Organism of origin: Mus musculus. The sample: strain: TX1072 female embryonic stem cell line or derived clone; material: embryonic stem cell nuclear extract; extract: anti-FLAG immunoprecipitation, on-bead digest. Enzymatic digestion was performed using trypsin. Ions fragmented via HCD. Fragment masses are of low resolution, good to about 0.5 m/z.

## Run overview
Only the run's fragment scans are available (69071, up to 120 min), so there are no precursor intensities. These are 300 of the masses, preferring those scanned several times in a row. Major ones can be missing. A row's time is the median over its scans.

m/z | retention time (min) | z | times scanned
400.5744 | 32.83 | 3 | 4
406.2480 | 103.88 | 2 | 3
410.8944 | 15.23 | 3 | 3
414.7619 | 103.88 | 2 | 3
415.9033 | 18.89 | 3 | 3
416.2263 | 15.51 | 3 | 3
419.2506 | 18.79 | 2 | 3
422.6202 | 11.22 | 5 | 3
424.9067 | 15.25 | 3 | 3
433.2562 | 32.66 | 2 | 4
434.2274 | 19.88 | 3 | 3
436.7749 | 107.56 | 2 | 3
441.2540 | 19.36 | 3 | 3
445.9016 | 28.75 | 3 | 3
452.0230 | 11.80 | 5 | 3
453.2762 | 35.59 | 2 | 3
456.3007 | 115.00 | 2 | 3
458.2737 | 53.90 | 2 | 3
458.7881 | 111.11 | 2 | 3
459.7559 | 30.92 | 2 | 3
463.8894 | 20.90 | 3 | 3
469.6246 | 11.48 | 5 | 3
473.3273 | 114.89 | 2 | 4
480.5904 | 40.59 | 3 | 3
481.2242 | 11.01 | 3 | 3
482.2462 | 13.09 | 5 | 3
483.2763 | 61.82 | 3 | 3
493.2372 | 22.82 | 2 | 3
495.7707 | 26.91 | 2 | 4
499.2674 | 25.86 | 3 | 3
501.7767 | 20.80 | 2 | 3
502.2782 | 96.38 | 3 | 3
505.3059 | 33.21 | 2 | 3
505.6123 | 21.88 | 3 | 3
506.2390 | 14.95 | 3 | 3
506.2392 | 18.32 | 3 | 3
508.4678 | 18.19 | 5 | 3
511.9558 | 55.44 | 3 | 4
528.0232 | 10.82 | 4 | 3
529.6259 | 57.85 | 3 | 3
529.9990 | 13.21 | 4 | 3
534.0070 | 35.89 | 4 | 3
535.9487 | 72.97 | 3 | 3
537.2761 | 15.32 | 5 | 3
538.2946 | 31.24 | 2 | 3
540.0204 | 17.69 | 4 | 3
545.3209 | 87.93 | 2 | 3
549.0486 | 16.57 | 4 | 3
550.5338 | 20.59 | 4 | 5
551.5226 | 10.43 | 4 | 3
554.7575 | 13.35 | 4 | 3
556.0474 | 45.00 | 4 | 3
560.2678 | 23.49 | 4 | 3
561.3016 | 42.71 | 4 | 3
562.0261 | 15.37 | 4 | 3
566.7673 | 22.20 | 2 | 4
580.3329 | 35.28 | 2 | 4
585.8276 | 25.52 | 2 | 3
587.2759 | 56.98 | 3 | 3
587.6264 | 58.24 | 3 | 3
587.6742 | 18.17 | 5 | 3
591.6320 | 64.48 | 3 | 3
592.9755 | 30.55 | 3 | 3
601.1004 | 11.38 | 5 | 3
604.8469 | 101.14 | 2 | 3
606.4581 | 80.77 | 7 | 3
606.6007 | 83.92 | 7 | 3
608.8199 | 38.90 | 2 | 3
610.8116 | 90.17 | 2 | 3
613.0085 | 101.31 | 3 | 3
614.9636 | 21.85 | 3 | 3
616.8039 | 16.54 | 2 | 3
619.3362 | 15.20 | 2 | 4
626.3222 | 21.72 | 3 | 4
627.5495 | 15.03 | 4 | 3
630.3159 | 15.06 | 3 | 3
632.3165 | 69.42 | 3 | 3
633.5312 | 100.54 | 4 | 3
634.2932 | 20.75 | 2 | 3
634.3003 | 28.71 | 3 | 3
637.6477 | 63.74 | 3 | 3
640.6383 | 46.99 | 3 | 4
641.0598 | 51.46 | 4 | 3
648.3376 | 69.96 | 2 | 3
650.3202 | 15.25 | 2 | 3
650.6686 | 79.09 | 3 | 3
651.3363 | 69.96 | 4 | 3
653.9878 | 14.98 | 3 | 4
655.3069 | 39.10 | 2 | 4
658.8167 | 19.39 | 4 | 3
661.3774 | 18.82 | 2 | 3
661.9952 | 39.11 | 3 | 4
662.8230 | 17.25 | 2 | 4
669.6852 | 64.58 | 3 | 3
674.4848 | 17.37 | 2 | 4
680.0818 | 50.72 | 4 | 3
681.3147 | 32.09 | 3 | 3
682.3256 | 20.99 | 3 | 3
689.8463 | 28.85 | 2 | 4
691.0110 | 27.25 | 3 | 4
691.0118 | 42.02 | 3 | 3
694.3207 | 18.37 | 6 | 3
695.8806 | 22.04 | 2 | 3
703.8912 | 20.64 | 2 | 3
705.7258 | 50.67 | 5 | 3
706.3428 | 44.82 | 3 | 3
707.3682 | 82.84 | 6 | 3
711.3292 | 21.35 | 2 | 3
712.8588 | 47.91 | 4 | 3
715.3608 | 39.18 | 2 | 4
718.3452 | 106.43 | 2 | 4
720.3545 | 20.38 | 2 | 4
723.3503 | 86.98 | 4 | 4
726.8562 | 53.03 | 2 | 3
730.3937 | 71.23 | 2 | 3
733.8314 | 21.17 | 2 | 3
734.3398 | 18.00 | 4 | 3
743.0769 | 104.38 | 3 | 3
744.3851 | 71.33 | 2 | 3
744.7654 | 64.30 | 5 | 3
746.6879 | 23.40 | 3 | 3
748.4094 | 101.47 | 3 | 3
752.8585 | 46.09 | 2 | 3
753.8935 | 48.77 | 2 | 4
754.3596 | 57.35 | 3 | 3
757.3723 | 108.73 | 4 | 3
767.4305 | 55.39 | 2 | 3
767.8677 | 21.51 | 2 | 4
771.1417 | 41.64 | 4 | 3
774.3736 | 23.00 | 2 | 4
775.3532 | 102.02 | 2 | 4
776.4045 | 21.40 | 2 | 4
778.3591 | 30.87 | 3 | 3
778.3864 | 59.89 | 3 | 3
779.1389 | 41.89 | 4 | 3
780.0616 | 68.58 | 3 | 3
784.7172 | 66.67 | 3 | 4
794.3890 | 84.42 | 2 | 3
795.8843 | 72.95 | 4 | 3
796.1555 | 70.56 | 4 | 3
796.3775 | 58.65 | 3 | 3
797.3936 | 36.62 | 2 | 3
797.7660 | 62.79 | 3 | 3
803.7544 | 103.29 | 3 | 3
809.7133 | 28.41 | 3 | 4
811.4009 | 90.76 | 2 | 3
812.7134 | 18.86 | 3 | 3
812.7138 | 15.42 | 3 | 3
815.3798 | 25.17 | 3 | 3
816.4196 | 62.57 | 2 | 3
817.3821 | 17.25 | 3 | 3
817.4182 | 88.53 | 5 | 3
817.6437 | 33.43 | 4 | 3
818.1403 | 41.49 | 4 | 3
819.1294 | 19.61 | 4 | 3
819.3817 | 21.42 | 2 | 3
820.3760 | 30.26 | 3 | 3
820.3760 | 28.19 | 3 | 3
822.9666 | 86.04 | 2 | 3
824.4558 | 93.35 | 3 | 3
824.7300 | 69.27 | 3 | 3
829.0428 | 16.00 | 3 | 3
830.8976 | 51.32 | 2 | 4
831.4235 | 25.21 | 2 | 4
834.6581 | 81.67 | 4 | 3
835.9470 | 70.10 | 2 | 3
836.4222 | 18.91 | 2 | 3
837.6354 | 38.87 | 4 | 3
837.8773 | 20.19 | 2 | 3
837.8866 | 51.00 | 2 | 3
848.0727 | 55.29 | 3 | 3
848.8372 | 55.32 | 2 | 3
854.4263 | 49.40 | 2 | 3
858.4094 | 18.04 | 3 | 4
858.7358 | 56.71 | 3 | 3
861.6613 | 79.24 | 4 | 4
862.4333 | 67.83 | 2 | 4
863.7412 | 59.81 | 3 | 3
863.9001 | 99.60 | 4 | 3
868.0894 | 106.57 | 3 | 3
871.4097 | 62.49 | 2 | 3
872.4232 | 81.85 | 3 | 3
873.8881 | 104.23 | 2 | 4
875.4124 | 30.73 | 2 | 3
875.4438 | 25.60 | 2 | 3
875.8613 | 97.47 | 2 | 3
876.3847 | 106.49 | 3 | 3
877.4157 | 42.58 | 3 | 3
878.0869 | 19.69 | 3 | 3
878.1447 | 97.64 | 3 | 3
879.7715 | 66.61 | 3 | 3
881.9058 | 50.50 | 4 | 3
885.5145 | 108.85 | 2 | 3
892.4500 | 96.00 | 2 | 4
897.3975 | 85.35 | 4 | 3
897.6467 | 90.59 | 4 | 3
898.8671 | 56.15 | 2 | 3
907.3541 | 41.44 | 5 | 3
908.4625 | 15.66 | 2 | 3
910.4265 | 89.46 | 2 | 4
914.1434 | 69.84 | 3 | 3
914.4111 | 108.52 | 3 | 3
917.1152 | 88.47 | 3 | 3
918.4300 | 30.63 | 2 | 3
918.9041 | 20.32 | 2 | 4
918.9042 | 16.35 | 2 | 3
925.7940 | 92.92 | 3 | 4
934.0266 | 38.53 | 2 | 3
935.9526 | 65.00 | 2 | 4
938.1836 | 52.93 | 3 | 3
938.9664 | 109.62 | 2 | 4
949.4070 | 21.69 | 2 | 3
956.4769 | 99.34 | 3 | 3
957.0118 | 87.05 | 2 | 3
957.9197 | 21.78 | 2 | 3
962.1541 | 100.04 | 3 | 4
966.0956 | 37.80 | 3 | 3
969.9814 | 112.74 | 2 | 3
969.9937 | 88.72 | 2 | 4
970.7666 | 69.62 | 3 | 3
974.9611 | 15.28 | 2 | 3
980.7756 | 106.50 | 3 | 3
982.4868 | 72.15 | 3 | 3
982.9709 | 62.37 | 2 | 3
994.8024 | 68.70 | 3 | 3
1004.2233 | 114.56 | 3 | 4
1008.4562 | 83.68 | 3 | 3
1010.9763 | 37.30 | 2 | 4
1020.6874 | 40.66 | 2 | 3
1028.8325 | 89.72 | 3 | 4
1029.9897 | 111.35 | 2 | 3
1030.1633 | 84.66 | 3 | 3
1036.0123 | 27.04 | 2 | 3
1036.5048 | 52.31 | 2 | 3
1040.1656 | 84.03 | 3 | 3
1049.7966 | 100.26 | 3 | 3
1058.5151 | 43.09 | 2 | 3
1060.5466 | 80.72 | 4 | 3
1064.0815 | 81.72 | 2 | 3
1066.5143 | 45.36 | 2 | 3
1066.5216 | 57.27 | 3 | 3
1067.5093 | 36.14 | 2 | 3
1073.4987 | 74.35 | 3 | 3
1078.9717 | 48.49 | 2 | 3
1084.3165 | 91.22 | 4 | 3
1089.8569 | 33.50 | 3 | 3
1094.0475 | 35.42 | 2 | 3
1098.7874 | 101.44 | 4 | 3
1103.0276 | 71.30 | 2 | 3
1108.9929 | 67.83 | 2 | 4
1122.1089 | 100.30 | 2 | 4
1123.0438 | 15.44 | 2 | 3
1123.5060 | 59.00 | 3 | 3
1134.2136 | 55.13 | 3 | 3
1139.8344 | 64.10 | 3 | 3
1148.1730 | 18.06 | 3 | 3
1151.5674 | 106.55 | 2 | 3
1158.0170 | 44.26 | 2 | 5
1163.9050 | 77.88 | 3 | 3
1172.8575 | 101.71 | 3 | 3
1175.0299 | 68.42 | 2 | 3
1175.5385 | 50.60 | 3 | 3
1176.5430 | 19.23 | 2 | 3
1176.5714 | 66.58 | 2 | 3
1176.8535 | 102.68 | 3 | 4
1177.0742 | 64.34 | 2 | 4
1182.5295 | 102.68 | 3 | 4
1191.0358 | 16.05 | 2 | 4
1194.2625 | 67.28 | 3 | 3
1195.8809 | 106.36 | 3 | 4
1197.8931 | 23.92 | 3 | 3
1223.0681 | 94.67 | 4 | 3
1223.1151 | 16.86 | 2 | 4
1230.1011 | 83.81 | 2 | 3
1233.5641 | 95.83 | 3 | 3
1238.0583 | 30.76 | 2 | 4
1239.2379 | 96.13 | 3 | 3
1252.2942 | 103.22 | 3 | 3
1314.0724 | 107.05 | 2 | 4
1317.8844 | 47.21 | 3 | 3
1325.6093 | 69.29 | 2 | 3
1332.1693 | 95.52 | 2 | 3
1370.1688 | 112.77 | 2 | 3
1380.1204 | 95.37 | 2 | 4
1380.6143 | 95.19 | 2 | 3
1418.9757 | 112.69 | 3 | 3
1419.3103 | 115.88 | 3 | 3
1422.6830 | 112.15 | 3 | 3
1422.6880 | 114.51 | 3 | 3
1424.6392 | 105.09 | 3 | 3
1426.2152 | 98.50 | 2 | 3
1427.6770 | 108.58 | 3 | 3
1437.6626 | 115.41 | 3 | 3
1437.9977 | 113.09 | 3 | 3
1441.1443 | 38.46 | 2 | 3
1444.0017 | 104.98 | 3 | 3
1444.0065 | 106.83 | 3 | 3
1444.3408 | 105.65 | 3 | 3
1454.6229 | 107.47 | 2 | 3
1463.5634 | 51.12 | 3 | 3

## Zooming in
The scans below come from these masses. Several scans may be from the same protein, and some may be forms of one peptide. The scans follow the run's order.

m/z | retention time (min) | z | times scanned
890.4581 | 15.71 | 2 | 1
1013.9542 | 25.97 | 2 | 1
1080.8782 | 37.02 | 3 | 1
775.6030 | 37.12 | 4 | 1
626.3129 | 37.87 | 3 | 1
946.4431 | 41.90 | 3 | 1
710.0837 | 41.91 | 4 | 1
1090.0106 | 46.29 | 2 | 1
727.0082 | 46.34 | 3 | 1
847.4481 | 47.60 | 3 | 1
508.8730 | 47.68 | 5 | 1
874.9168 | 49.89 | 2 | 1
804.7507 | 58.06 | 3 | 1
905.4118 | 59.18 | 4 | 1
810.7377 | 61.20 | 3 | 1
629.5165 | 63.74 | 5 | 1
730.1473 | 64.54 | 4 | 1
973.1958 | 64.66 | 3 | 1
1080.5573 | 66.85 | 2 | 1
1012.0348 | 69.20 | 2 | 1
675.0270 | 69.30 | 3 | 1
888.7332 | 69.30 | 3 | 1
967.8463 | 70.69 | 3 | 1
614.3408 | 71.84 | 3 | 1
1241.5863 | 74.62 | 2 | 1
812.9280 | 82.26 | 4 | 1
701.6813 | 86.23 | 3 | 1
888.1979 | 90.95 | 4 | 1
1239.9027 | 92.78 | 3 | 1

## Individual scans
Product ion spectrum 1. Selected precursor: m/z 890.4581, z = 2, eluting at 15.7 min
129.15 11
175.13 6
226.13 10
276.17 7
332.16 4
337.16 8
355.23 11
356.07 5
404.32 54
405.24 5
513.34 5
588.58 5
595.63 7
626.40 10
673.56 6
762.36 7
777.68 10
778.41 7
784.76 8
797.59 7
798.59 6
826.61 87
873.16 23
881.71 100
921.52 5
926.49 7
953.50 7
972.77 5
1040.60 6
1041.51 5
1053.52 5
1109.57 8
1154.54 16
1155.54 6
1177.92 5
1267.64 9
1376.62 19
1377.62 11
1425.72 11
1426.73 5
Assigned peaks: 129.15 [y1-18] | 226.13 [b2] | 337.16 [b3-18] | 355.23 [b3] | 404.32 [y3] | 405.24 [y3 iso1] | 513.34 [b5] | 626.40 [b6] | 777.68 [y14^2+] | 797.59 [y6] | 826.61 [y15^2+] | 881.71 [prec-18^2+] | 926.49 [b9] | 953.50 [y8] | 1040.60 [y9] | 1154.54 [y10] | 1155.54 [y10 iso1] | 1267.64 [y11] | 1376.62 [b13] | 1377.62 [b13 iso1] | 1425.72 [y13] | 1426.73 [y13 iso1]
Proposed peptide: KPEGTINSVGFMDTRK
Estimated confidence: 99%

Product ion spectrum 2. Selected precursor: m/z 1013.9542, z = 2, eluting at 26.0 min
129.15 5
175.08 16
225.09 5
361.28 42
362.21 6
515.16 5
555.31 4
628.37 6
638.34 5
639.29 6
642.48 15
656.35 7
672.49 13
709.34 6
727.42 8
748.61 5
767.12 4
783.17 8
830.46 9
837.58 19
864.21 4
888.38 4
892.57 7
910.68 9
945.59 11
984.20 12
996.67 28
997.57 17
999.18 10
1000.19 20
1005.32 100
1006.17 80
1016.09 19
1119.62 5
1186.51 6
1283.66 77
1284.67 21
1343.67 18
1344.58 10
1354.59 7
Assigned peaks: 175.08 [y1] | 225.09 [b2] | 361.28 [y3] | 362.21 [y3 iso1] | 639.29 [y5] | 837.58 [y13^2+] | 888.38 [b7] | 892.57 [y7-17] | 945.59 [y15^2+] | 1005.32 [prec-18^2+]
Proposed peptide: HSENFSWTENRYDVSR
Estimated confidence: 90%

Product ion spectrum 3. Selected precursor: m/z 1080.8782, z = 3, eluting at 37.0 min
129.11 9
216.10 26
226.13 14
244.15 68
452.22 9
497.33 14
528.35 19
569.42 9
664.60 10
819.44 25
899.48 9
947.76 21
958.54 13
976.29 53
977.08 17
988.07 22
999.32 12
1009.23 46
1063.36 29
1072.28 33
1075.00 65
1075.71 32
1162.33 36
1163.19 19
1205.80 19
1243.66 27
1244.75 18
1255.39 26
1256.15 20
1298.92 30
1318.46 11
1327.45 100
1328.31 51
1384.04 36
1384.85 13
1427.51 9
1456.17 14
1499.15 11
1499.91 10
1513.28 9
Assigned peaks: 129.11 [y1-18] | 216.10 [b2] | 226.13 [y2-18] | 244.15 [y2] | 497.33 [y5] | 664.60 [y13^2+] | 819.44 [b9] | 899.48 [y9] | 947.76 [y18^2+] | 976.29 [y19^2+] | 1009.23 [y31^3+] | 1075.00 [prec-18^3+] | 1162.33 [y23^2+] | 1255.39 [y25^2+] | 1298.92 [y26^2+] | 1327.45 [y27^2+] | 1384.04 [y28^2+] | 1427.51 [y29^2+] | 1456.17 [y30^2+] | 1499.15 [b31^2+] | 1513.28 [y31^2+]
Proposed peptide: SQN[Deamidated]GSLGSSVMAAVGPPRSEGPHHITSTPGVPK
Estimated confidence: 15%
Next best: SQNGSLGSSVMAAVGPPRSEGPHHITSTPGVPK via the M+1 peak (10%); something unlisted (75%)

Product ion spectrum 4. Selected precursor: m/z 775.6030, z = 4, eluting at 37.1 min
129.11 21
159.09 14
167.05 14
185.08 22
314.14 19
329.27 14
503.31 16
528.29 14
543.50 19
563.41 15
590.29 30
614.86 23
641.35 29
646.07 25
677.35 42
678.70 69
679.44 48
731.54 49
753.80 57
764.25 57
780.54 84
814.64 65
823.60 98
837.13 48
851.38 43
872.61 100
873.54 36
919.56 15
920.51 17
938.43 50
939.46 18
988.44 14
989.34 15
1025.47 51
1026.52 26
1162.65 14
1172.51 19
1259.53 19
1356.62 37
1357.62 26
Assigned peaks: 329.27 [y3] | 503.31 [y5] | 543.50 [b9^2+] | 590.29 [y6] | 677.35 [y7] | 731.54 [b14-98^2+] | 764.25 [y8] | 780.54 [b14^2+] | 823.60 [b16-98^2+] | 837.13 [b15^2+] | 851.38 [y9 or b7] | 872.61 [b16^2+] | 920.51 [y10-18] | 938.43 [y10] | 939.46 [y10 iso1] | 988.44 [b8] | 989.34 [b19-98^2+] | 1025.47 [y11] | 1026.52 [y11 iso1] | 1172.51 [y12] | 1259.53 [y13] | 1356.62 [y14] | 1357.62 [y14 iso1]
Proposed peptide: SS[Phospho]PKEELHPTASSQLAPSFSSSSSSSSGPR
Estimated confidence: 75%
Next best: S[Phospho]SPKEELHPTASSQLAPSFSSSSSSSSGPR (20%)

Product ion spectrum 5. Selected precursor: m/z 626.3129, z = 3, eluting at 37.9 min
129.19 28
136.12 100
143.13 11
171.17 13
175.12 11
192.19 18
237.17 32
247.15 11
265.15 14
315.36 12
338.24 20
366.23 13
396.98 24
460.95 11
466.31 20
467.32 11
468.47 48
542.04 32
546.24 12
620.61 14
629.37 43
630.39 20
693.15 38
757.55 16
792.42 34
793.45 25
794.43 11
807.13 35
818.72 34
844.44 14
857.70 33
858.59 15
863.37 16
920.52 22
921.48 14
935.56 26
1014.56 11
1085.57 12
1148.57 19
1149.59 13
Assigned peaks: 129.19 [y1-18] | 136.12 [imm. Y] | 237.17 [a2] | 247.15 [b2-18] | 265.15 [b2] | 315.36 [y4^2+] | 396.98 [y5^2+] | 460.95 [y7^2+] | 466.31 [y3] | 620.61 [prec-18^3+] | 629.37 [y4] | 693.15 [y11^2+] | 757.55 [y12^2+] | 792.42 [y5] | 807.13 [y13^2+] | 844.44 [b7] | 857.70 [y14^2+] | 863.37 [y6] | 920.52 [y7] | 921.48 [y7 iso1] | 1014.56 [b9] | 1085.57 [b10] | 1148.57 [y9] | 1149.59 [y9 iso1]
Proposed peptide: YTVEHVDLGAYYYRK
Estimated confidence: 99%

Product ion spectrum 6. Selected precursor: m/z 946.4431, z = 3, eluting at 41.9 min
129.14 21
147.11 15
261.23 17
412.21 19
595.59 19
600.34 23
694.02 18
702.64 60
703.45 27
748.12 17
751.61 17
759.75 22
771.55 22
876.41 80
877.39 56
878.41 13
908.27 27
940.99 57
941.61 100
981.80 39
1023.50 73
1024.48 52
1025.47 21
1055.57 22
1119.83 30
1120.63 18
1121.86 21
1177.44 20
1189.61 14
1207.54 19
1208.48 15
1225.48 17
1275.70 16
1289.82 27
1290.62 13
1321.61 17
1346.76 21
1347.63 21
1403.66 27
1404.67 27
Assigned peaks: 129.14 [a1 or y1-18] | 147.11 [y1] | 261.23 [y2] | 600.34 [y5] | 702.64 [y11^2+] | 759.75 [y19^3+ or y12^2+] | 876.41 [b7] | 877.39 [b7 iso1] | 908.27 [y15^2+] | 981.80 [y16^2+] | 1023.50 [b8] | 1024.48 [b8 iso1] | 1119.83 [b18^2+] | 1177.44 [y9] | 1189.61 [b10-18] | 1207.54 [b10] | 1208.48 [b10 iso1] | 1225.48 [b20^2+] | 1403.66 [y11] | 1404.67 [y11 iso1]
Proposed peptide: RQFEAEDFPSLNPEYEREPNQNK
Estimated confidence: 99%

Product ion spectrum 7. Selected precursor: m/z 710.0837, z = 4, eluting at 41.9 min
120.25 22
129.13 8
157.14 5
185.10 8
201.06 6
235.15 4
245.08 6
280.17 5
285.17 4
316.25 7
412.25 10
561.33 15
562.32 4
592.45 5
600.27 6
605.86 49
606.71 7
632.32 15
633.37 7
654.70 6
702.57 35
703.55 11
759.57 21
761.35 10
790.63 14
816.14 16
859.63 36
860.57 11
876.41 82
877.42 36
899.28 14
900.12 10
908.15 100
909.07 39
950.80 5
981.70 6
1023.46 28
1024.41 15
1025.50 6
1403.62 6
The same neutral mass as scan 6, at another charge and at about the same time. Recurring here: that scan's b7, b8, y5, y11, y11^2+, y15^2+ and y16^2+.
Assigned peaks: 120.25 [imm. F] | 129.13 [a1 or y1-18] | 285.17 [b2] | 561.33 [b4] | 562.32 [b4 iso1] | 600.27 [y5] | 605.86 [y15^3+] | 632.32 [b5] | 633.37 [b5 iso1] | 654.70 [y16^3+] | 702.57 [y11^2+] | 759.57 [y12^2+] | 761.35 [b6] | 816.14 [y13^2+] | 859.63 [y14^2+] | 876.41 [b7] | 877.42 [b7 iso1] | 899.28 [y15-18^2+ or y15-17^2+] | 908.15 [y15^2+] | 981.70 [y16^2+] | 1023.46 [b8] | 1024.41 [b8 iso1] | 1403.62 [y11]
Proposed peptide: RQFEAEDFPSLNPEYEREPNQNK
Estimated confidence: 99%

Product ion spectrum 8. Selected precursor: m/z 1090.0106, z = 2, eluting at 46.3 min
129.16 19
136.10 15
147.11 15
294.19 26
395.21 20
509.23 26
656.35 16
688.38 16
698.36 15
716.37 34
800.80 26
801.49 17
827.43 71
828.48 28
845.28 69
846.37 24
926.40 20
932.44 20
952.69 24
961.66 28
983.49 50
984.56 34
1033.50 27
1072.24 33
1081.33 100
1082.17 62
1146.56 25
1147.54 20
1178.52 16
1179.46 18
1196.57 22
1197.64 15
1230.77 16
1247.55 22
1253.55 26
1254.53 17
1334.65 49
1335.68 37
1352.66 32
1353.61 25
Assigned peaks: 129.16 [a2 or y1-18] | 136.10 [imm. Y] | 147.11 [y1] | 294.19 [y2] | 395.21 [y3] | 509.23 [y4] | 656.35 [y5] | 688.38 [a7] | 698.36 [b7-18] | 716.37 [b7] | 800.80 [y14^2+] | 827.43 [y7] | 828.48 [y7 iso1] | 845.28 [b8] | 846.37 [b8 iso1] | 926.40 [y8] | 932.44 [b9] | 961.66 [y17^2+] | 983.49 [y9] | 984.56 [y9 iso1] | 1033.50 [b10] | 1081.33 [prec-18^2+] | 1146.56 [y10] | 1147.54 [y10 iso1] | 1178.52 [b11-18] | 1196.57 [b11] | 1197.64 [b11 iso1] | 1247.55 [y11] | 1253.55 [b12] | 1254.53 [b12 iso1] | 1334.65 [y12] | 1335.68 [y12 iso1] | 1352.66 [b13] | 1353.61 [b13 iso1]
Proposed peptide: VGTSFSHESTYGVGNFNTFK
Estimated confidence: 99%

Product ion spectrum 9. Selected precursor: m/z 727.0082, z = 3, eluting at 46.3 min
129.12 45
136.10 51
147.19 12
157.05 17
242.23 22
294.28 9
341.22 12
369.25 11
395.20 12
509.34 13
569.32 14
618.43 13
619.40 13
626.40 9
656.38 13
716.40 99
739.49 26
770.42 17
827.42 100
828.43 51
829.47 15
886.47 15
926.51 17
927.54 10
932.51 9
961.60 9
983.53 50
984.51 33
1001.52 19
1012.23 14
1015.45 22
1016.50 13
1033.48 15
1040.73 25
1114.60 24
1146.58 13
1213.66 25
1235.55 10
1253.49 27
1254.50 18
The same neutral mass as scan 8, at another charge and at about the same time. Recurring here: scan 8's y3, y4, y5, y7, y8, y9, y10 and y17^2+.
Assigned peaks: 129.12 [a2 or y1-18] | 136.10 [imm. Y] | 147.19 [y1] | 157.05 [b2] | 294.28 [y2] | 395.20 [y3] | 509.34 [y4] | 618.43 [b12-18^2+] | 656.38 [y5] | 716.40 [b7] | 770.42 [y6] | 827.42 [y7] | 828.43 [y7 iso1] | 926.51 [y8] | 927.54 [y8 iso1] | 932.51 [b9] | 961.60 [y17^2+] | 983.53 [y9] | 984.51 [y9 iso1] | 1012.23 [y18^2+] | 1015.45 [b10-18] | 1016.50 [b10-18 iso1] | 1033.48 [b10] | 1040.73 [y19^2+] | 1146.58 [y10] | 1235.55 [b12-18] | 1253.49 [b12] | 1254.50 [b12 iso1]
Proposed peptide: VGTSFSHESTYGVGNFNTFK
Estimated confidence: 99%

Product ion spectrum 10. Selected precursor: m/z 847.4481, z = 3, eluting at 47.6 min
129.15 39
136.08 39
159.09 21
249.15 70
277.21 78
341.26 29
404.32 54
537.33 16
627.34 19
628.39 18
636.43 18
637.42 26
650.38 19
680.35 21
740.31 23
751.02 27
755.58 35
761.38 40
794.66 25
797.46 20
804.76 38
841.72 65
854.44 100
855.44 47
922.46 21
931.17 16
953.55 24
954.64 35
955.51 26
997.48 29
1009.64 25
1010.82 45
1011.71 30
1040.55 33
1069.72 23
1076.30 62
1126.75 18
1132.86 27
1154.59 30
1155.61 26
Relative to scan 1, the neutral mass is about 760.42 Da heavier. Shared peaks include that scan's y3, y6, y8, y9 and y10.
Assigned peaks: 129.15 [y1-18] | 136.08 [imm. Y] | 159.09 [imm. W] | 249.15 [a2] | 277.21 [b2] | 404.32 [y3] | 637.42 [b11^2+] | 650.38 [y5] | 751.02 [b13^2+] | 755.58 [y20^3+] | 761.38 [b6] | 794.66 [b14^2+] | 797.46 [y6] | 841.72 [prec-18^3+] | 854.44 [y7] | 855.44 [y7 iso1] | 953.55 [y8] | 954.64 [y17^2+] | 1040.55 [y9] | 1076.30 [y19^2+] | 1132.86 [y20^2+] | 1154.59 [y10]
Proposed peptide: YLIGWKKPEGTINSVGFMDTRK
Estimated confidence: 99%

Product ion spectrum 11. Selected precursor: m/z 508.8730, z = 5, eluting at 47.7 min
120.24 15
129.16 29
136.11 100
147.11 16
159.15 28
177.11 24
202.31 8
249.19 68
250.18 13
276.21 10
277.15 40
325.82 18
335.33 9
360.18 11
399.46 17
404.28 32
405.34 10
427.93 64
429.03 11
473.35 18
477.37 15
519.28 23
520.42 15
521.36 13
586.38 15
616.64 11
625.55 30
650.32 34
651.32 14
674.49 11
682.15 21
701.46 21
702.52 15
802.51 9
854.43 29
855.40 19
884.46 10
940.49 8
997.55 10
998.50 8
Same neutral mass as scan 10, at another charge and at about the same time. Recurring here: scan 10's b2, y3, y5 and y7.
Assigned peaks: 129.16 [y1-18] | 136.11 [imm. Y] | 147.11 [y1] | 159.15 [imm. W] | 249.19 [a2] | 277.15 [b2] | 325.82 [y5^2+] | 399.46 [y6^2+] | 404.28 [y3] | 405.34 [y3 iso1] | 427.93 [y7^2+] | 477.37 [y8^2+] | 519.28 [y4] | 650.32 [y5] | 651.32 [y5 iso1] | 854.43 [y7] | 855.40 [y7 iso1]
Proposed peptide: YLIGWKKPEGTINSVGFMDTRK
Estimated confidence: 90%

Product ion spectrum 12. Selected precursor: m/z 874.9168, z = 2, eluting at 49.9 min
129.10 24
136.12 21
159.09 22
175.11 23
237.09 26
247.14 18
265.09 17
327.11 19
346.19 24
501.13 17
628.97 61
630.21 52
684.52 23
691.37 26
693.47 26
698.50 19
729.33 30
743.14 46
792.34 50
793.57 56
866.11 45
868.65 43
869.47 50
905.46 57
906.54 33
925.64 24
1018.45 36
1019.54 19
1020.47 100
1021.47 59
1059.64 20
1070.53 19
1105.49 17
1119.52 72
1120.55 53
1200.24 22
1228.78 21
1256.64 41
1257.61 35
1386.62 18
Compared with scan 5, the neutral mass is about 128.10 Da lighter. The peaks in common include that scan's b2. Moved by the same mass, divided by the ion's charge: that scan's y4 to 501.13 (y3 here), y7 to 792.34 (y6 here), y9 to 1020.47 (y8 here), y11^2+ to 628.97 (y10^2+ here), y12^2+ to 693.47 (y11^2+ here).
Assigned peaks: 175.11 [y1] | 237.09 [a2] | 247.14 [b2-18] | 265.09 [b2] | 346.19 [b3-18] | 501.13 [y3] | 628.97 [y10^2+] | 684.52 [y11-18^2+] | 693.47 [y11^2+] | 729.33 [b6] | 743.14 [y12^2+] | 792.34 [y6] | 793.57 [y13^2+] | 866.11 [prec-18^2+] | 905.46 [y7] | 906.54 [y7 iso1] | 1020.47 [y8] | 1021.47 [y8 iso1] | 1119.52 [y9] | 1120.55 [y9 iso1] | 1256.64 [y10] | 1257.61 [y10 iso1]
Proposed peptide: YTVEHVDLGAYYYR
Estimated confidence: 99%

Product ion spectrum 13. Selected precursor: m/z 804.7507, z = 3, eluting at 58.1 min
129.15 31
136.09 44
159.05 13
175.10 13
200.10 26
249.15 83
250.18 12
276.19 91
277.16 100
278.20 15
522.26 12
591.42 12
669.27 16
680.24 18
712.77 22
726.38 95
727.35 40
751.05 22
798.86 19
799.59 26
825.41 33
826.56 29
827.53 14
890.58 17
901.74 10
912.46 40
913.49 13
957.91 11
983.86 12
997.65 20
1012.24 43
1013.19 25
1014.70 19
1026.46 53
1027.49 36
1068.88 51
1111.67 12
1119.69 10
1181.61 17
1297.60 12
Compared with scan 10, the neutral mass is about 128.09 Da lighter. The peaks in common include scan 10's b2 and b13^2+. Shifted by that mass: scan 10's y3 to 276.19 (y2 here), y5 to 522.26 (y4 here), y6 to 669.27 (y5 here), y7 to 726.38 (y6 here), y8 to 825.41 (y7 here).
Assigned peaks: 136.09 [imm. Y] | 159.05 [imm. W] | 175.10 [y1] | 249.15 [a2] | 276.19 [y2] | 277.16 [b2] | 522.26 [y4] | 669.27 [y5] | 712.77 [y19^3+] | 726.38 [y6] | 727.35 [y6 iso1] | 751.05 [b13^2+] | 798.86 [prec-18^3+] | 825.41 [y7] | 890.58 [y16^2+] | 912.46 [y8] | 913.49 [y8 iso1] | 983.86 [y17^2+] | 1012.24 [y18^2+] | 1026.46 [y9] | 1027.49 [y9 iso1] | 1068.88 [y19^2+ or b19^2+] | 1119.69 [b20^2+] | 1297.60 [y12]
Proposed peptide: YLIGWKKPEGTINSVGFMDTR
Estimated confidence: 99%

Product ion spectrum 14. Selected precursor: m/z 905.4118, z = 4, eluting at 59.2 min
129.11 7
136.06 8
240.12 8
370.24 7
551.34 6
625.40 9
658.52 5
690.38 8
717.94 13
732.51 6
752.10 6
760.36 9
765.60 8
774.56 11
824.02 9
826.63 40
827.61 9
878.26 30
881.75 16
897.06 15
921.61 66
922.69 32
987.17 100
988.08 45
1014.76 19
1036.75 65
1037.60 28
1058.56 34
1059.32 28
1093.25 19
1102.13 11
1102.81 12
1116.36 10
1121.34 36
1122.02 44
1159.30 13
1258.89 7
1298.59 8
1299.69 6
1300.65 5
Assigned peaks: 129.11 [y1-18] | 136.06 [imm. Y] | 240.12 [b3-18] | 717.94 [b14^2+] | 732.51 [y7] | 774.56 [b15^2+] | 824.02 [b16^2+] | 826.63 [y14^2+] | 878.26 [y15^2+] | 881.75 [y23^3+] | 921.61 [y16^2+] | 987.17 [y17^2+] | 1036.75 [y18^2+] | 1058.56 [y28^3+] | 1093.25 [y19^2+] | 1102.13 [y29^3+] | 1121.34 [y30^3+] | 1159.30 [y31^3+]
Proposed peptide: GSLGMDQGDDKSNELVMSCPYFRNEIGGEGERK
Estimated confidence: 90%

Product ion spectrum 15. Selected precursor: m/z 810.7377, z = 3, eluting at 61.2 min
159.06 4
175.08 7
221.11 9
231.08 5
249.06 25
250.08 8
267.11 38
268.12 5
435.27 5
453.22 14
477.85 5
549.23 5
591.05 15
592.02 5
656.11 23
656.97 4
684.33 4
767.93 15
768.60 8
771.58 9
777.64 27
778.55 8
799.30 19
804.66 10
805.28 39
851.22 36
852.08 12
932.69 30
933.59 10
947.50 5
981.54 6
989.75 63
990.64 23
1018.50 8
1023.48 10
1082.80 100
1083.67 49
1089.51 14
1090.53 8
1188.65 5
Assigned peaks: 159.06 [imm. W] | 175.08 [y1] | 249.06 [b2-18] | 267.11 [b2] | 435.27 [b3-18] | 453.22 [b3] | 477.85 [y9^2+] | 549.23 [b4-18] | 656.11 [y12^2+] | 684.33 [y6-17] | 768.60 [y15-18^2+] | 777.64 [y15^2+] | 804.66 [prec-18^3+] | 851.22 [y16^2+] | 932.69 [y17^2+] | 989.75 [y18^2+] | 1082.80 [y19^2+]
Proposed peptide: EHWNYFGADENLGPVAVSIRR
Estimated confidence: 90%

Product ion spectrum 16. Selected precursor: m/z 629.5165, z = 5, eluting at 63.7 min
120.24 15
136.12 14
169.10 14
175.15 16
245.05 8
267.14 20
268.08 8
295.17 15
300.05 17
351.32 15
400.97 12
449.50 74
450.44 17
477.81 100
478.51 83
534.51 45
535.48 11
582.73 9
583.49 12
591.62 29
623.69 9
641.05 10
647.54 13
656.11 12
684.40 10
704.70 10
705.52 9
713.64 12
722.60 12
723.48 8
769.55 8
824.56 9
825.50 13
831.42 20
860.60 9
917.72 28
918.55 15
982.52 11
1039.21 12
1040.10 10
Against scan 15, the neutral mass is about 713.35 Da heavier. Shared peaks include scan 15's y1, y9^2+ and y12^2+.
Assigned peaks: 136.12 [imm. Y] | 175.15 [y1] | 267.14 [a2] | 295.17 [b2] | 351.32 [y6^2+] | 400.97 [y7^2+] | 449.50 [y8^2+] | 477.81 [y9^2+] | 534.51 [y10^2+] | 591.62 [y11^2+] | 641.05 [b9^2+] | 656.11 [y12^2+] | 684.40 [y6-17] | 713.64 [y13^2+] | 722.60 [b10^2+] | 824.56 [b12^2+] | 825.50 [b6-18] | 917.72 [b14^2+] | 1039.21 [b16^2+]
Proposed peptide: FFYQKEHWNYFGADENLGPVAVSIRR
Estimated confidence: 99%

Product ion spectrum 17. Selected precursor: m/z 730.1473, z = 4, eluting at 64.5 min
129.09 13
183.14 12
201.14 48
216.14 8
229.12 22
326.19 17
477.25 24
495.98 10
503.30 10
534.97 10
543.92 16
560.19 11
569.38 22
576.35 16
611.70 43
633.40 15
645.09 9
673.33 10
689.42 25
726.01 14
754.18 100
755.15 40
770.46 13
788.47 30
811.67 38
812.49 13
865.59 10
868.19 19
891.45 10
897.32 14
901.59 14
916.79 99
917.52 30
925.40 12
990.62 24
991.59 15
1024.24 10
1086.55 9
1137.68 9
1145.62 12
Assigned peaks: 129.09 [y1-18] | 201.14 [a2] | 229.12 [b2] | 495.98 [y9^2+] | 503.30 [y14^3+] | 543.92 [b10^2+] | 569.38 [y10^2+] | 611.70 [y17^3+] | 633.40 [y6] | 645.09 [y18^3+] | 726.01 [prec-18^4+] | 754.18 [y14^2+] | 770.46 [b7] | 811.67 [y15^2+] | 868.19 [y16^2+] | 891.45 [b17^2+ or y25-18^3+] | 897.32 [y25^3+] | 916.79 [y17^2+] | 990.62 [y9] | 991.59 [y9 iso1] | 1024.24 [y19^2+] | 1086.55 [b10 or b20^2+] | 1137.68 [y10]
Proposed peptide: DLAEKNVTNTPIDPSGKFPFISLASKK
Estimated confidence: 99%

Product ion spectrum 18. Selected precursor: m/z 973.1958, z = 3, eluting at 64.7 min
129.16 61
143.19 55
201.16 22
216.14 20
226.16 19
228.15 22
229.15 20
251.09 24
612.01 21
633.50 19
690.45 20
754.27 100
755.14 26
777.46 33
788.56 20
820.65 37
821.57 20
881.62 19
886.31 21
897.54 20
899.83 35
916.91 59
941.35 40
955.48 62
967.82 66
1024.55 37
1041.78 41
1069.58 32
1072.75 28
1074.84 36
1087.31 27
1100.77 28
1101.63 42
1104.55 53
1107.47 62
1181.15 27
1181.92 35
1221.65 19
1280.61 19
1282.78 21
Same neutral mass as scan 17, in a different charge state and at about the same time. The peaks in common include scan 17's y14^2+, y17^2+, y19^2+ and y25^3+.
Assigned peaks: 129.16 [y1-18] | 201.16 [a2] | 633.50 [y6 or y11^2+] | 754.27 [y14^2+] | 897.54 [y25^3+] | 916.91 [y17^2+] | 955.48 [b18-18^2+] | 1024.55 [y19^2+] | 1069.58 [b10-17] | 1074.84 [y20^2+] | 1181.15 [y22^2+]
Proposed peptide: DLAEKNVTNTPIDPSGKFPFISLASKK
Estimated confidence: 90%

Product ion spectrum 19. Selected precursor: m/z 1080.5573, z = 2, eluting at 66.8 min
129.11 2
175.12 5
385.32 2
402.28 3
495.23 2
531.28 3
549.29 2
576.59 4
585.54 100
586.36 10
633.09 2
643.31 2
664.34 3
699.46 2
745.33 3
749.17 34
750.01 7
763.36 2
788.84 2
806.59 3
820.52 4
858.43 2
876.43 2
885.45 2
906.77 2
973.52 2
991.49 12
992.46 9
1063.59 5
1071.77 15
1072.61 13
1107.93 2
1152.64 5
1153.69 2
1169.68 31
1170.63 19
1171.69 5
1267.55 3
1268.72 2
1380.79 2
Assigned peaks: 175.12 [y1] | 402.28 [y3] | 549.29 [b6] | 585.54 [y10^2+] | 664.34 [b7] | 745.33 [b8-18] | 749.17 [y13^2+] | 763.36 [b8] | 858.43 [b9-18] | 876.43 [b9] | 885.45 [y7-17] | 973.52 [b10-18] | 991.49 [b10] | 992.46 [b10 iso1] | 1071.77 [prec-18^2+] | 1152.64 [y10-17] | 1153.69 [y10-17 iso1] | 1169.68 [y10] | 1170.63 [y10 iso1] | 1267.55 [y11-17] | 1268.72 [y11-17 iso1]
Proposed peptide: GSGFSLDVIDGPISQRENLR
Estimated confidence: 90%

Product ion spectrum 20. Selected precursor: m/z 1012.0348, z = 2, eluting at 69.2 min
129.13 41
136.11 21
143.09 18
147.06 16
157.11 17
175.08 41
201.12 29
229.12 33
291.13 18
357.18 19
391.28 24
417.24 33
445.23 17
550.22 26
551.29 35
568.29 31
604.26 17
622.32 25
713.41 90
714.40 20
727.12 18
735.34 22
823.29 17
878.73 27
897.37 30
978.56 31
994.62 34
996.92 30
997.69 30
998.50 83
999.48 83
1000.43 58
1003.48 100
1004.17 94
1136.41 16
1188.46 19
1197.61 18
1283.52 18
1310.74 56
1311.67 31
Assigned peaks: 129.13 [a1] | 136.11 [imm. Y] | 157.11 [y1-18] | 175.08 [y1] | 357.18 [b3] | 713.41 [b7] | 714.40 [b7 iso1] | 735.34 [y7] | 1003.48 [prec-18^2+] | 1197.61 [y11] | 1310.74 [y12] | 1311.67 [y12 iso1]
Proposed peptide: RLSPGSDIYVTVSSMALAR
Estimated confidence: 90%

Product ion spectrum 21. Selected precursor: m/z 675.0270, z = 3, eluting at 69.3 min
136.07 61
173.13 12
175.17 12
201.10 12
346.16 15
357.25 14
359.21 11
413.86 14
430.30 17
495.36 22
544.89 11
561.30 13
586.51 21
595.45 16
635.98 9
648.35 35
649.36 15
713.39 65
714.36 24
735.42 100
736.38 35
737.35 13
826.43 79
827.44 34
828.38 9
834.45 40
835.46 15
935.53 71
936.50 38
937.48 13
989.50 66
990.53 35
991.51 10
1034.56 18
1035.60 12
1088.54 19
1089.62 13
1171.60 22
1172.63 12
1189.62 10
Same neutral mass as scan 20, in a different charge state and at about the same time. Shared peaks include scan 20's b3, y1 and y7.
Assigned peaks: 136.07 [imm. Y] | 175.17 [y1] | 357.25 [b3] | 359.21 [y3] | 413.86 [b8^2+] | 430.30 [y4] | 495.36 [b9^2+] | 544.89 [b10^2+] | 561.30 [y5] | 586.51 [b11-18^2+] | 595.45 [b11^2+] | 635.98 [b12-18^2+] | 648.35 [y6] | 649.36 [y6 iso1] | 713.39 [b7 or y13^2+] | 735.42 [y7] | 736.38 [y7 iso1] | 826.43 [b8] | 827.44 [b8 iso1] | 834.45 [y8] | 835.46 [y8 iso1] | 935.53 [y9] | 936.50 [y9 iso1] | 989.50 [b9] | 990.53 [b9 iso1] | 1034.56 [y10] | 1035.60 [y10 iso1] | 1088.54 [b10] | 1089.62 [b10 iso1] | 1171.60 [b11-18] | 1172.63 [b11-18 iso1] | 1189.62 [b11]
Proposed peptide: RLSPGSDIYVTVSSMALAR
Estimated confidence: 99%

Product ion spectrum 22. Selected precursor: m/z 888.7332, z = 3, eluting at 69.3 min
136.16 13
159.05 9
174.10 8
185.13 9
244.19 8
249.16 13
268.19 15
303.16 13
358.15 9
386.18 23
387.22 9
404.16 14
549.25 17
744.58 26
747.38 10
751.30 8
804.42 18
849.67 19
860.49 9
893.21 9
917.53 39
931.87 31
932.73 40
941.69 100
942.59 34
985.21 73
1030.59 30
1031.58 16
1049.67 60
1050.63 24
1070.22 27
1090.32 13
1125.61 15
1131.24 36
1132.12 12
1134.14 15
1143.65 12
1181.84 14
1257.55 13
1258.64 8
Assigned peaks: 136.16 [imm. Y] | 174.10 [b1] | 303.16 [b2] | 386.18 [b3-18] | 387.22 [b3-18 iso1] | 404.16 [b3] | 549.25 [y4] | 744.58 [y13^2+] | 751.30 [y6] | 849.67 [y15^2+] | 893.21 [y16^2+ or b16^2+] | 932.73 [y17-18^2+] | 941.69 [y17^2+] | 985.21 [y18^2+] | 1049.67 [y19^2+] | 1131.24 [y20^2+] | 1181.84 [y21^2+]
Proposed peptide: [Acetyl]-METYESPSPLPREPAGEAMMENR
Estimated confidence: 99%

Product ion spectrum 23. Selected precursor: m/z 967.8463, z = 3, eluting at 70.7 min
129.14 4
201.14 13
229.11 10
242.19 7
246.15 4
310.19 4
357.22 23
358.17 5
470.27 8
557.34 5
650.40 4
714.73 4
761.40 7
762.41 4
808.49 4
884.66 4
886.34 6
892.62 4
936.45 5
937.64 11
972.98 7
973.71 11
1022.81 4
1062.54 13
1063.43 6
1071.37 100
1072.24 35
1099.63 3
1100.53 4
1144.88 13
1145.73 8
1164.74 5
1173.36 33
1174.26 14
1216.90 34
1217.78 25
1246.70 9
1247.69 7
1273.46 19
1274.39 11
Assigned peaks: 129.14 [y1-18] | 201.14 [a2] | 229.11 [b2] | 310.19 [y2] | 357.22 [b3] | 358.17 [b3 iso1] | 470.27 [b4] | 557.34 [b5] | 650.40 [y6] | 714.73 [y21^3+] | 761.40 [b7] | 762.41 [b7 iso1] | 808.49 [y8] | 937.64 [y18^2+] | 972.98 [y19^2+] | 1022.81 [y20^2+] | 1062.54 [y21-17^2+ or y21-18^2+] | 1071.37 [y21^2+] | 1144.88 [y22^2+] | 1173.36 [y23^2+] | 1216.90 [y24^2+] | 1246.70 [y12] | 1247.69 [y12 iso1] | 1273.46 [y25^2+]
Proposed peptide: DLQLSGFPVAGNLQSQPVKNGTGPSVYK
Estimated confidence: 90%

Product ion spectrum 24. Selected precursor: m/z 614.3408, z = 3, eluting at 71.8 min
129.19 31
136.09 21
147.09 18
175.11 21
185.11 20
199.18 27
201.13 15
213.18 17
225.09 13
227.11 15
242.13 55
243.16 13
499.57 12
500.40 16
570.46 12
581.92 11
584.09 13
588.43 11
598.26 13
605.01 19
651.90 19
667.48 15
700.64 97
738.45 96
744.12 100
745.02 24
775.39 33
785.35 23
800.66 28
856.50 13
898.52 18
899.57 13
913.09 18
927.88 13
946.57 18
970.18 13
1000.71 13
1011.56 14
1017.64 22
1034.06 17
Assigned peaks: 129.19 [b2] | 136.09 [imm. Y] | 175.11 [y1] | 242.13 [b3] | 570.46 [y9^2+] | 588.43 [b11-18^2+] | 651.90 [y10^2+] | 700.64 [y11^2+] | 744.12 [y12^2+] | 785.35 [y6] | 800.66 [y13^2+] | 898.52 [y7] | 899.57 [y7 iso1] | 1011.56 [y8]
Proposed peptide: AGLLSPYQILHECLKR
Estimated confidence: 99%

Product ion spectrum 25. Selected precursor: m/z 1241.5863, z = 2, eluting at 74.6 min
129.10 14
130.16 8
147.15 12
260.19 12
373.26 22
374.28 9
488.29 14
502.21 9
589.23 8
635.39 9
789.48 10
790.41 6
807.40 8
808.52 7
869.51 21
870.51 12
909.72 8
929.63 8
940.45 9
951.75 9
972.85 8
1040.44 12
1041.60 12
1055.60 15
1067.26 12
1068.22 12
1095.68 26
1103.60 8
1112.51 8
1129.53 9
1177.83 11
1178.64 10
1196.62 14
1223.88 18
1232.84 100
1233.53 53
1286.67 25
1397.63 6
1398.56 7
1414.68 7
Assigned peaks: 129.10 [y1-18] | 147.15 [y1] | 260.19 [y2] | 373.26 [y3] | 488.29 [y4] | 635.39 [y5] | 807.40 [b8-18] | 869.51 [y7] | 870.51 [y7 iso1] | 929.63 [y17^2+] | 940.45 [b9] | 972.85 [y18^2+] | 1040.44 [a10] | 1041.60 [y9] | 1055.60 [b20^2+] | 1067.26 [y20^2+] | 1095.68 [y21^2+] | 1196.62 [b11] | 1232.84 [prec-18^2+] | 1233.53 [prec-17^2+] | 1286.67 [y12] | 1397.63 [y13-17] | 1414.68 [y13]
Proposed peptide: EYGSTSSIDKQGTSGDSFFDLLK
Estimated confidence: 99%

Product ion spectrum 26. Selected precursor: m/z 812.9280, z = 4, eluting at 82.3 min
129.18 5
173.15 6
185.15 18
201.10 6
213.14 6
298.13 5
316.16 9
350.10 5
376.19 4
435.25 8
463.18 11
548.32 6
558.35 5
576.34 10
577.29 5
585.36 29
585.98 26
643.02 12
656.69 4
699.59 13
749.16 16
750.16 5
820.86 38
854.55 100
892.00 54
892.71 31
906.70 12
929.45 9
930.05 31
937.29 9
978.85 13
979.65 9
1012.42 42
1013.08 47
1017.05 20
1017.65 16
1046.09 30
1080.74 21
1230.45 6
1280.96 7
Assigned peaks: 173.15 [a2] | 201.10 [b2] | 298.13 [b3-18] | 316.16 [b3] | 435.25 [a4] | 463.18 [b4] | 548.32 [a5] | 558.35 [b5-18] | 576.34 [b5] | 585.36 [y10^2+] | 643.02 [y11^2+] | 699.59 [y12^2+] | 749.16 [y13^2+] | 820.86 [y24^3+] | 892.00 [y26^3+] | 906.70 [y16^2+] | 978.85 [y28^3+] | 1017.05 [y29^3+] | 1046.09 [y30^3+] | 1080.74 [y20^2+] | 1230.45 [y24^2+] | 1280.96 [y25^2+]
Proposed peptide: LSDFLITGGGKGSGFSLDVIDGPISQRENLR
Estimated confidence: 90%

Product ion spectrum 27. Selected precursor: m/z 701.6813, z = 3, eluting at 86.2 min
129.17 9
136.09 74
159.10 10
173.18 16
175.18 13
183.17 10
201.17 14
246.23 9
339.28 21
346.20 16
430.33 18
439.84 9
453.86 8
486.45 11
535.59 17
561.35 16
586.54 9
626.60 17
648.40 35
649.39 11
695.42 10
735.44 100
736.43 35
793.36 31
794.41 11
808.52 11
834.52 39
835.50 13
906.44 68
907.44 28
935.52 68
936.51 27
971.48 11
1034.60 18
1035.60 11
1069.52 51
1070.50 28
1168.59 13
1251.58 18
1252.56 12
Against scan 21, this peptide measures about 79.96 Da heavier. Shared peaks include scan 21's y1, y4, y5, y6, y7, y8, y9 and y10. Shifted by that mass, divided by the ion's charge: scan 21's b8 to 906.44, b8^2+ to 453.86, b9 to 1069.52, b10 to 1168.59.
Assigned peaks: 129.17 [a1] | 136.09 [imm. Y] | 175.18 [y1] | 246.23 [y2] | 339.28 [b3-98] | 430.33 [y4] | 453.86 [b8^2+] | 486.45 [b9-98^2+] | 535.59 [b9^2+ or b10-98^2+] | 561.35 [y5] | 586.54 [b11-98^2+] | 648.40 [y6] | 649.39 [y6 iso1] | 695.42 [b7-98] | 735.44 [y7] | 736.43 [y7 iso1] | 793.36 [b7] | 794.41 [b7 iso1] | 808.52 [b8-98] | 834.52 [y8] | 835.50 [y8 iso1] | 906.44 [b8] | 907.44 [b8 iso1] | 935.52 [y9] | 936.51 [y9 iso1] | 971.48 [b9-98] | 1034.60 [y10] | 1035.60 [y10 iso1] | 1069.52 [b9] | 1070.50 [b9 iso1] | 1168.59 [b10] | 1251.58 [b11-18] | 1252.56 [b11-18 iso1]
Proposed peptide: RLS[Phospho]PGSDIYVTVSSMALAR
Estimated confidence: 85%
Next best: RLSPGS[Phospho]DIYVTVSSMALAR (10%)

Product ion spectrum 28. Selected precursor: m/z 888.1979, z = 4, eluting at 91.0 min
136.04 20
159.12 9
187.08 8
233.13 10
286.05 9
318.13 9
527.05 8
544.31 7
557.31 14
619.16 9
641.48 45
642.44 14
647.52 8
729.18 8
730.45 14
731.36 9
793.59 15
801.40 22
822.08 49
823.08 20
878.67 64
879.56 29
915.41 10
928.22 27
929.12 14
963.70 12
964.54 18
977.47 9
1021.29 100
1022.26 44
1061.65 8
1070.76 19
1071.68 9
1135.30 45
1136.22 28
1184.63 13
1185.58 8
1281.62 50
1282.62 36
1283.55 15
Assigned peaks: 136.04 [imm. Y] | 159.12 [imm. W] | 544.31 [y5] | 619.16 [b17^3+] | 641.48 [y11^2+] | 647.52 [b12^2+] | 729.18 [b13^2+] | 730.45 [y6] | 793.59 [b14^2+] | 801.40 [y7] | 822.08 [b15^2+] | 878.67 [b16^2+] | 928.22 [b17^2+] | 963.70 [b18^2+] | 964.54 [y8] | 1021.29 [b19^2+] | 1061.65 [b20-18^2+] | 1070.76 [b20^2+] | 1135.30 [b21^2+] | 1184.63 [y10] | 1185.58 [y10 iso1] | 1281.62 [y11] | 1282.62 [y11 iso1]
Proposed peptide: RNGLGQLGFHVNYEGIVADVEPYGYAWQAGLR
Estimated confidence: 99%

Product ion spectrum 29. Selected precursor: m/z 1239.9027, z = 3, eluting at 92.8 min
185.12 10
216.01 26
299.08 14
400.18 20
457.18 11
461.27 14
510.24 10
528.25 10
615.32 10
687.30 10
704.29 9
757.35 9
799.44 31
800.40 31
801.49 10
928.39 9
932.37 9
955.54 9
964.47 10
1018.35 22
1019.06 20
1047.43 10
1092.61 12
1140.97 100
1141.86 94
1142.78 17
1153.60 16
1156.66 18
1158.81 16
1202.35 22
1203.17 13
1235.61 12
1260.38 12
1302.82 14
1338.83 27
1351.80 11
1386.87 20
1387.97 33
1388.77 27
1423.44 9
Assigned peaks: 216.01 [b2] | 299.08 [b3-18] | 400.18 [b4-18] | 457.18 [b5-18] | 461.27 [y4] | 528.25 [b6-18] | 615.32 [b7-18] | 687.30 [b8-17 or y6-18] | 704.29 [b8] | 757.35 [b9-18] | 928.39 [b11-17] | 932.37 [y9-18 or y18-98^2+] | 1158.81 [y22^2+] | 1302.82 [y26-98^2+] | 1351.80 [y26^2+] | 1387.97 [y28-98^2+] | 1423.44 [y29-98^2+]
Proposed peptide: NTTTGASAAAVASLVSGPLSHSASFSS[Phospho]PMGSTEDLNSK
Estimated confidence: 15%
Next best: NTTTGASAAAVASLVSGPLSHSASFSSPMGS[Phospho]TEDLNSK (15%); NTTTGASAAAVASLVSGPLSHSASFSSPMGSTEDLNS[Phospho]K (5%); NTTTGASAAAVASLVSGPLSHSASFSSPMGST[Phospho]EDLNSK (5%); something unlisted (60%)

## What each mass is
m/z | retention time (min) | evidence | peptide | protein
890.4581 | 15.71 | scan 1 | KPEGTINSVGFMDTRK | Sipa1l1
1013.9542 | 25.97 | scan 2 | HSENFSWTENRYDVSR | Gpbp1
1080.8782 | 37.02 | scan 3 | SQN[Deamidated]GSLGSSVMAAVGPPRSEGPHHITSTPGVPK (only a guess) | Sipa1l1, if the peptide is right
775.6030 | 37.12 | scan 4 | SS[Phospho]PKEELHPTASSQLAPSFSSSSSSSSGPR (site uncertain) | Sipa1l1
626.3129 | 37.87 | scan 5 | YTVEHVDLGAYYYRK | Sipa1l1
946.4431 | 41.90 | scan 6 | RQFEAEDFPSLNPEYEREPNQNK | Gpbp1
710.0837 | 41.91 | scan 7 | RQFEAEDFPSLNPEYEREPNQNK | Gpbp1
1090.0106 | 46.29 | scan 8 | VGTSFSHESTYGVGNFNTFK | Gpbp1
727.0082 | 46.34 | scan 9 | VGTSFSHESTYGVGNFNTFK | Gpbp1
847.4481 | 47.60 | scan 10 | YLIGWKKPEGTINSVGFMDTRK | Sipa1l1
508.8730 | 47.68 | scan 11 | YLIGWKKPEGTINSVGFMDTRK | Sipa1l1
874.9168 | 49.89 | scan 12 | YTVEHVDLGAYYYR | Sipa1l1
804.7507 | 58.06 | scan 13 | YLIGWKKPEGTINSVGFMDTR | Sipa1l1
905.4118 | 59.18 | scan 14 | GSLGMDQGDDKSNELVMSCPYFRNEIGGEGERK | Sipa1l1
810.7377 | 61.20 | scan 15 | EHWNYFGADENLGPVAVSIRR | Sipa1l1
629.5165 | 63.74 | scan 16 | FFYQKEHWNYFGADENLGPVAVSIRR | Sipa1l1
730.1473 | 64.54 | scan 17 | DLAEKNVTNTPIDPSGKFPFISLASKK | Sipa1l1
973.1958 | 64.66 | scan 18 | DLAEKNVTNTPIDPSGKFPFISLASKK | Sipa1l1
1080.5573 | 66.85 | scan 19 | GSGFSLDVIDGPISQRENLR | Sipa1l1
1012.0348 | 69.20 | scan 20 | RLSPGSDIYVTVSSMALAR | Sipa1l1
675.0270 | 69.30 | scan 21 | RLSPGSDIYVTVSSMALAR | Sipa1l1
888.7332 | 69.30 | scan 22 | [Acetyl]-METYESPSPLPREPAGEAMMENR | Dgcr8
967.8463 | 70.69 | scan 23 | DLQLSGFPVAGNLQSQPVKNGTGPSVYK | Gpbp1
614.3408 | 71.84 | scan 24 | AGLLSPYQILHECLKR | Dgcr8
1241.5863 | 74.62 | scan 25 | EYGSTSSIDKQGTSGDSFFDLLK | Sipa1l1
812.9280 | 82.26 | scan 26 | LSDFLITGGGKGSGFSLDVIDGPISQRENLR | Sipa1l1
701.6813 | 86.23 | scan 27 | RLS[Phospho]PGSDIYVTVSSMALAR (site uncertain) | Sipa1l1
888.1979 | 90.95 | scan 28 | RNGLGQLGFHVNYEGIVADVEPYGYAWQAGLR | Sipa1l1
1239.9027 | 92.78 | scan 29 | NTTTGASAAAVASLVSGPLSHSASFSS[Phospho]PMGSTEDLNSK (only a guess) | Sipa1l1, if the peptide is right

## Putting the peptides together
- Scans 1, 4, 5, 10, 11, 12, 13, 14, 15, 16, 17, 18, 19, 20, 21, 25, 26, 27 and 28: 15 peptides of Signal-induced proliferation-associated 1-like protein 1 (Sipa1l1, Q8C0T5). These scans cover residues 205-227, 243-273, 396-428, 480-520, 815-841, 958-989, 1125-1143, 1421-1450 and 1462-1483 of its 1782 residues. Scans 3 and 29 may belong here too.
- Scans 2, 6, 7, 8, 9 and 23: 4 peptides of Vasculin (Gpbp1, Q6NXH3). These scans cover residues 29-44, 130-152, 182-209 and 234-253 of its 473 residues.
- Scans 22 and 24: 2 peptides of Microprocessor complex subunit DGCR8 (Dgcr8, Q9EQM6). These scans cover residues 1-23 and 615-630 of its 773 residues.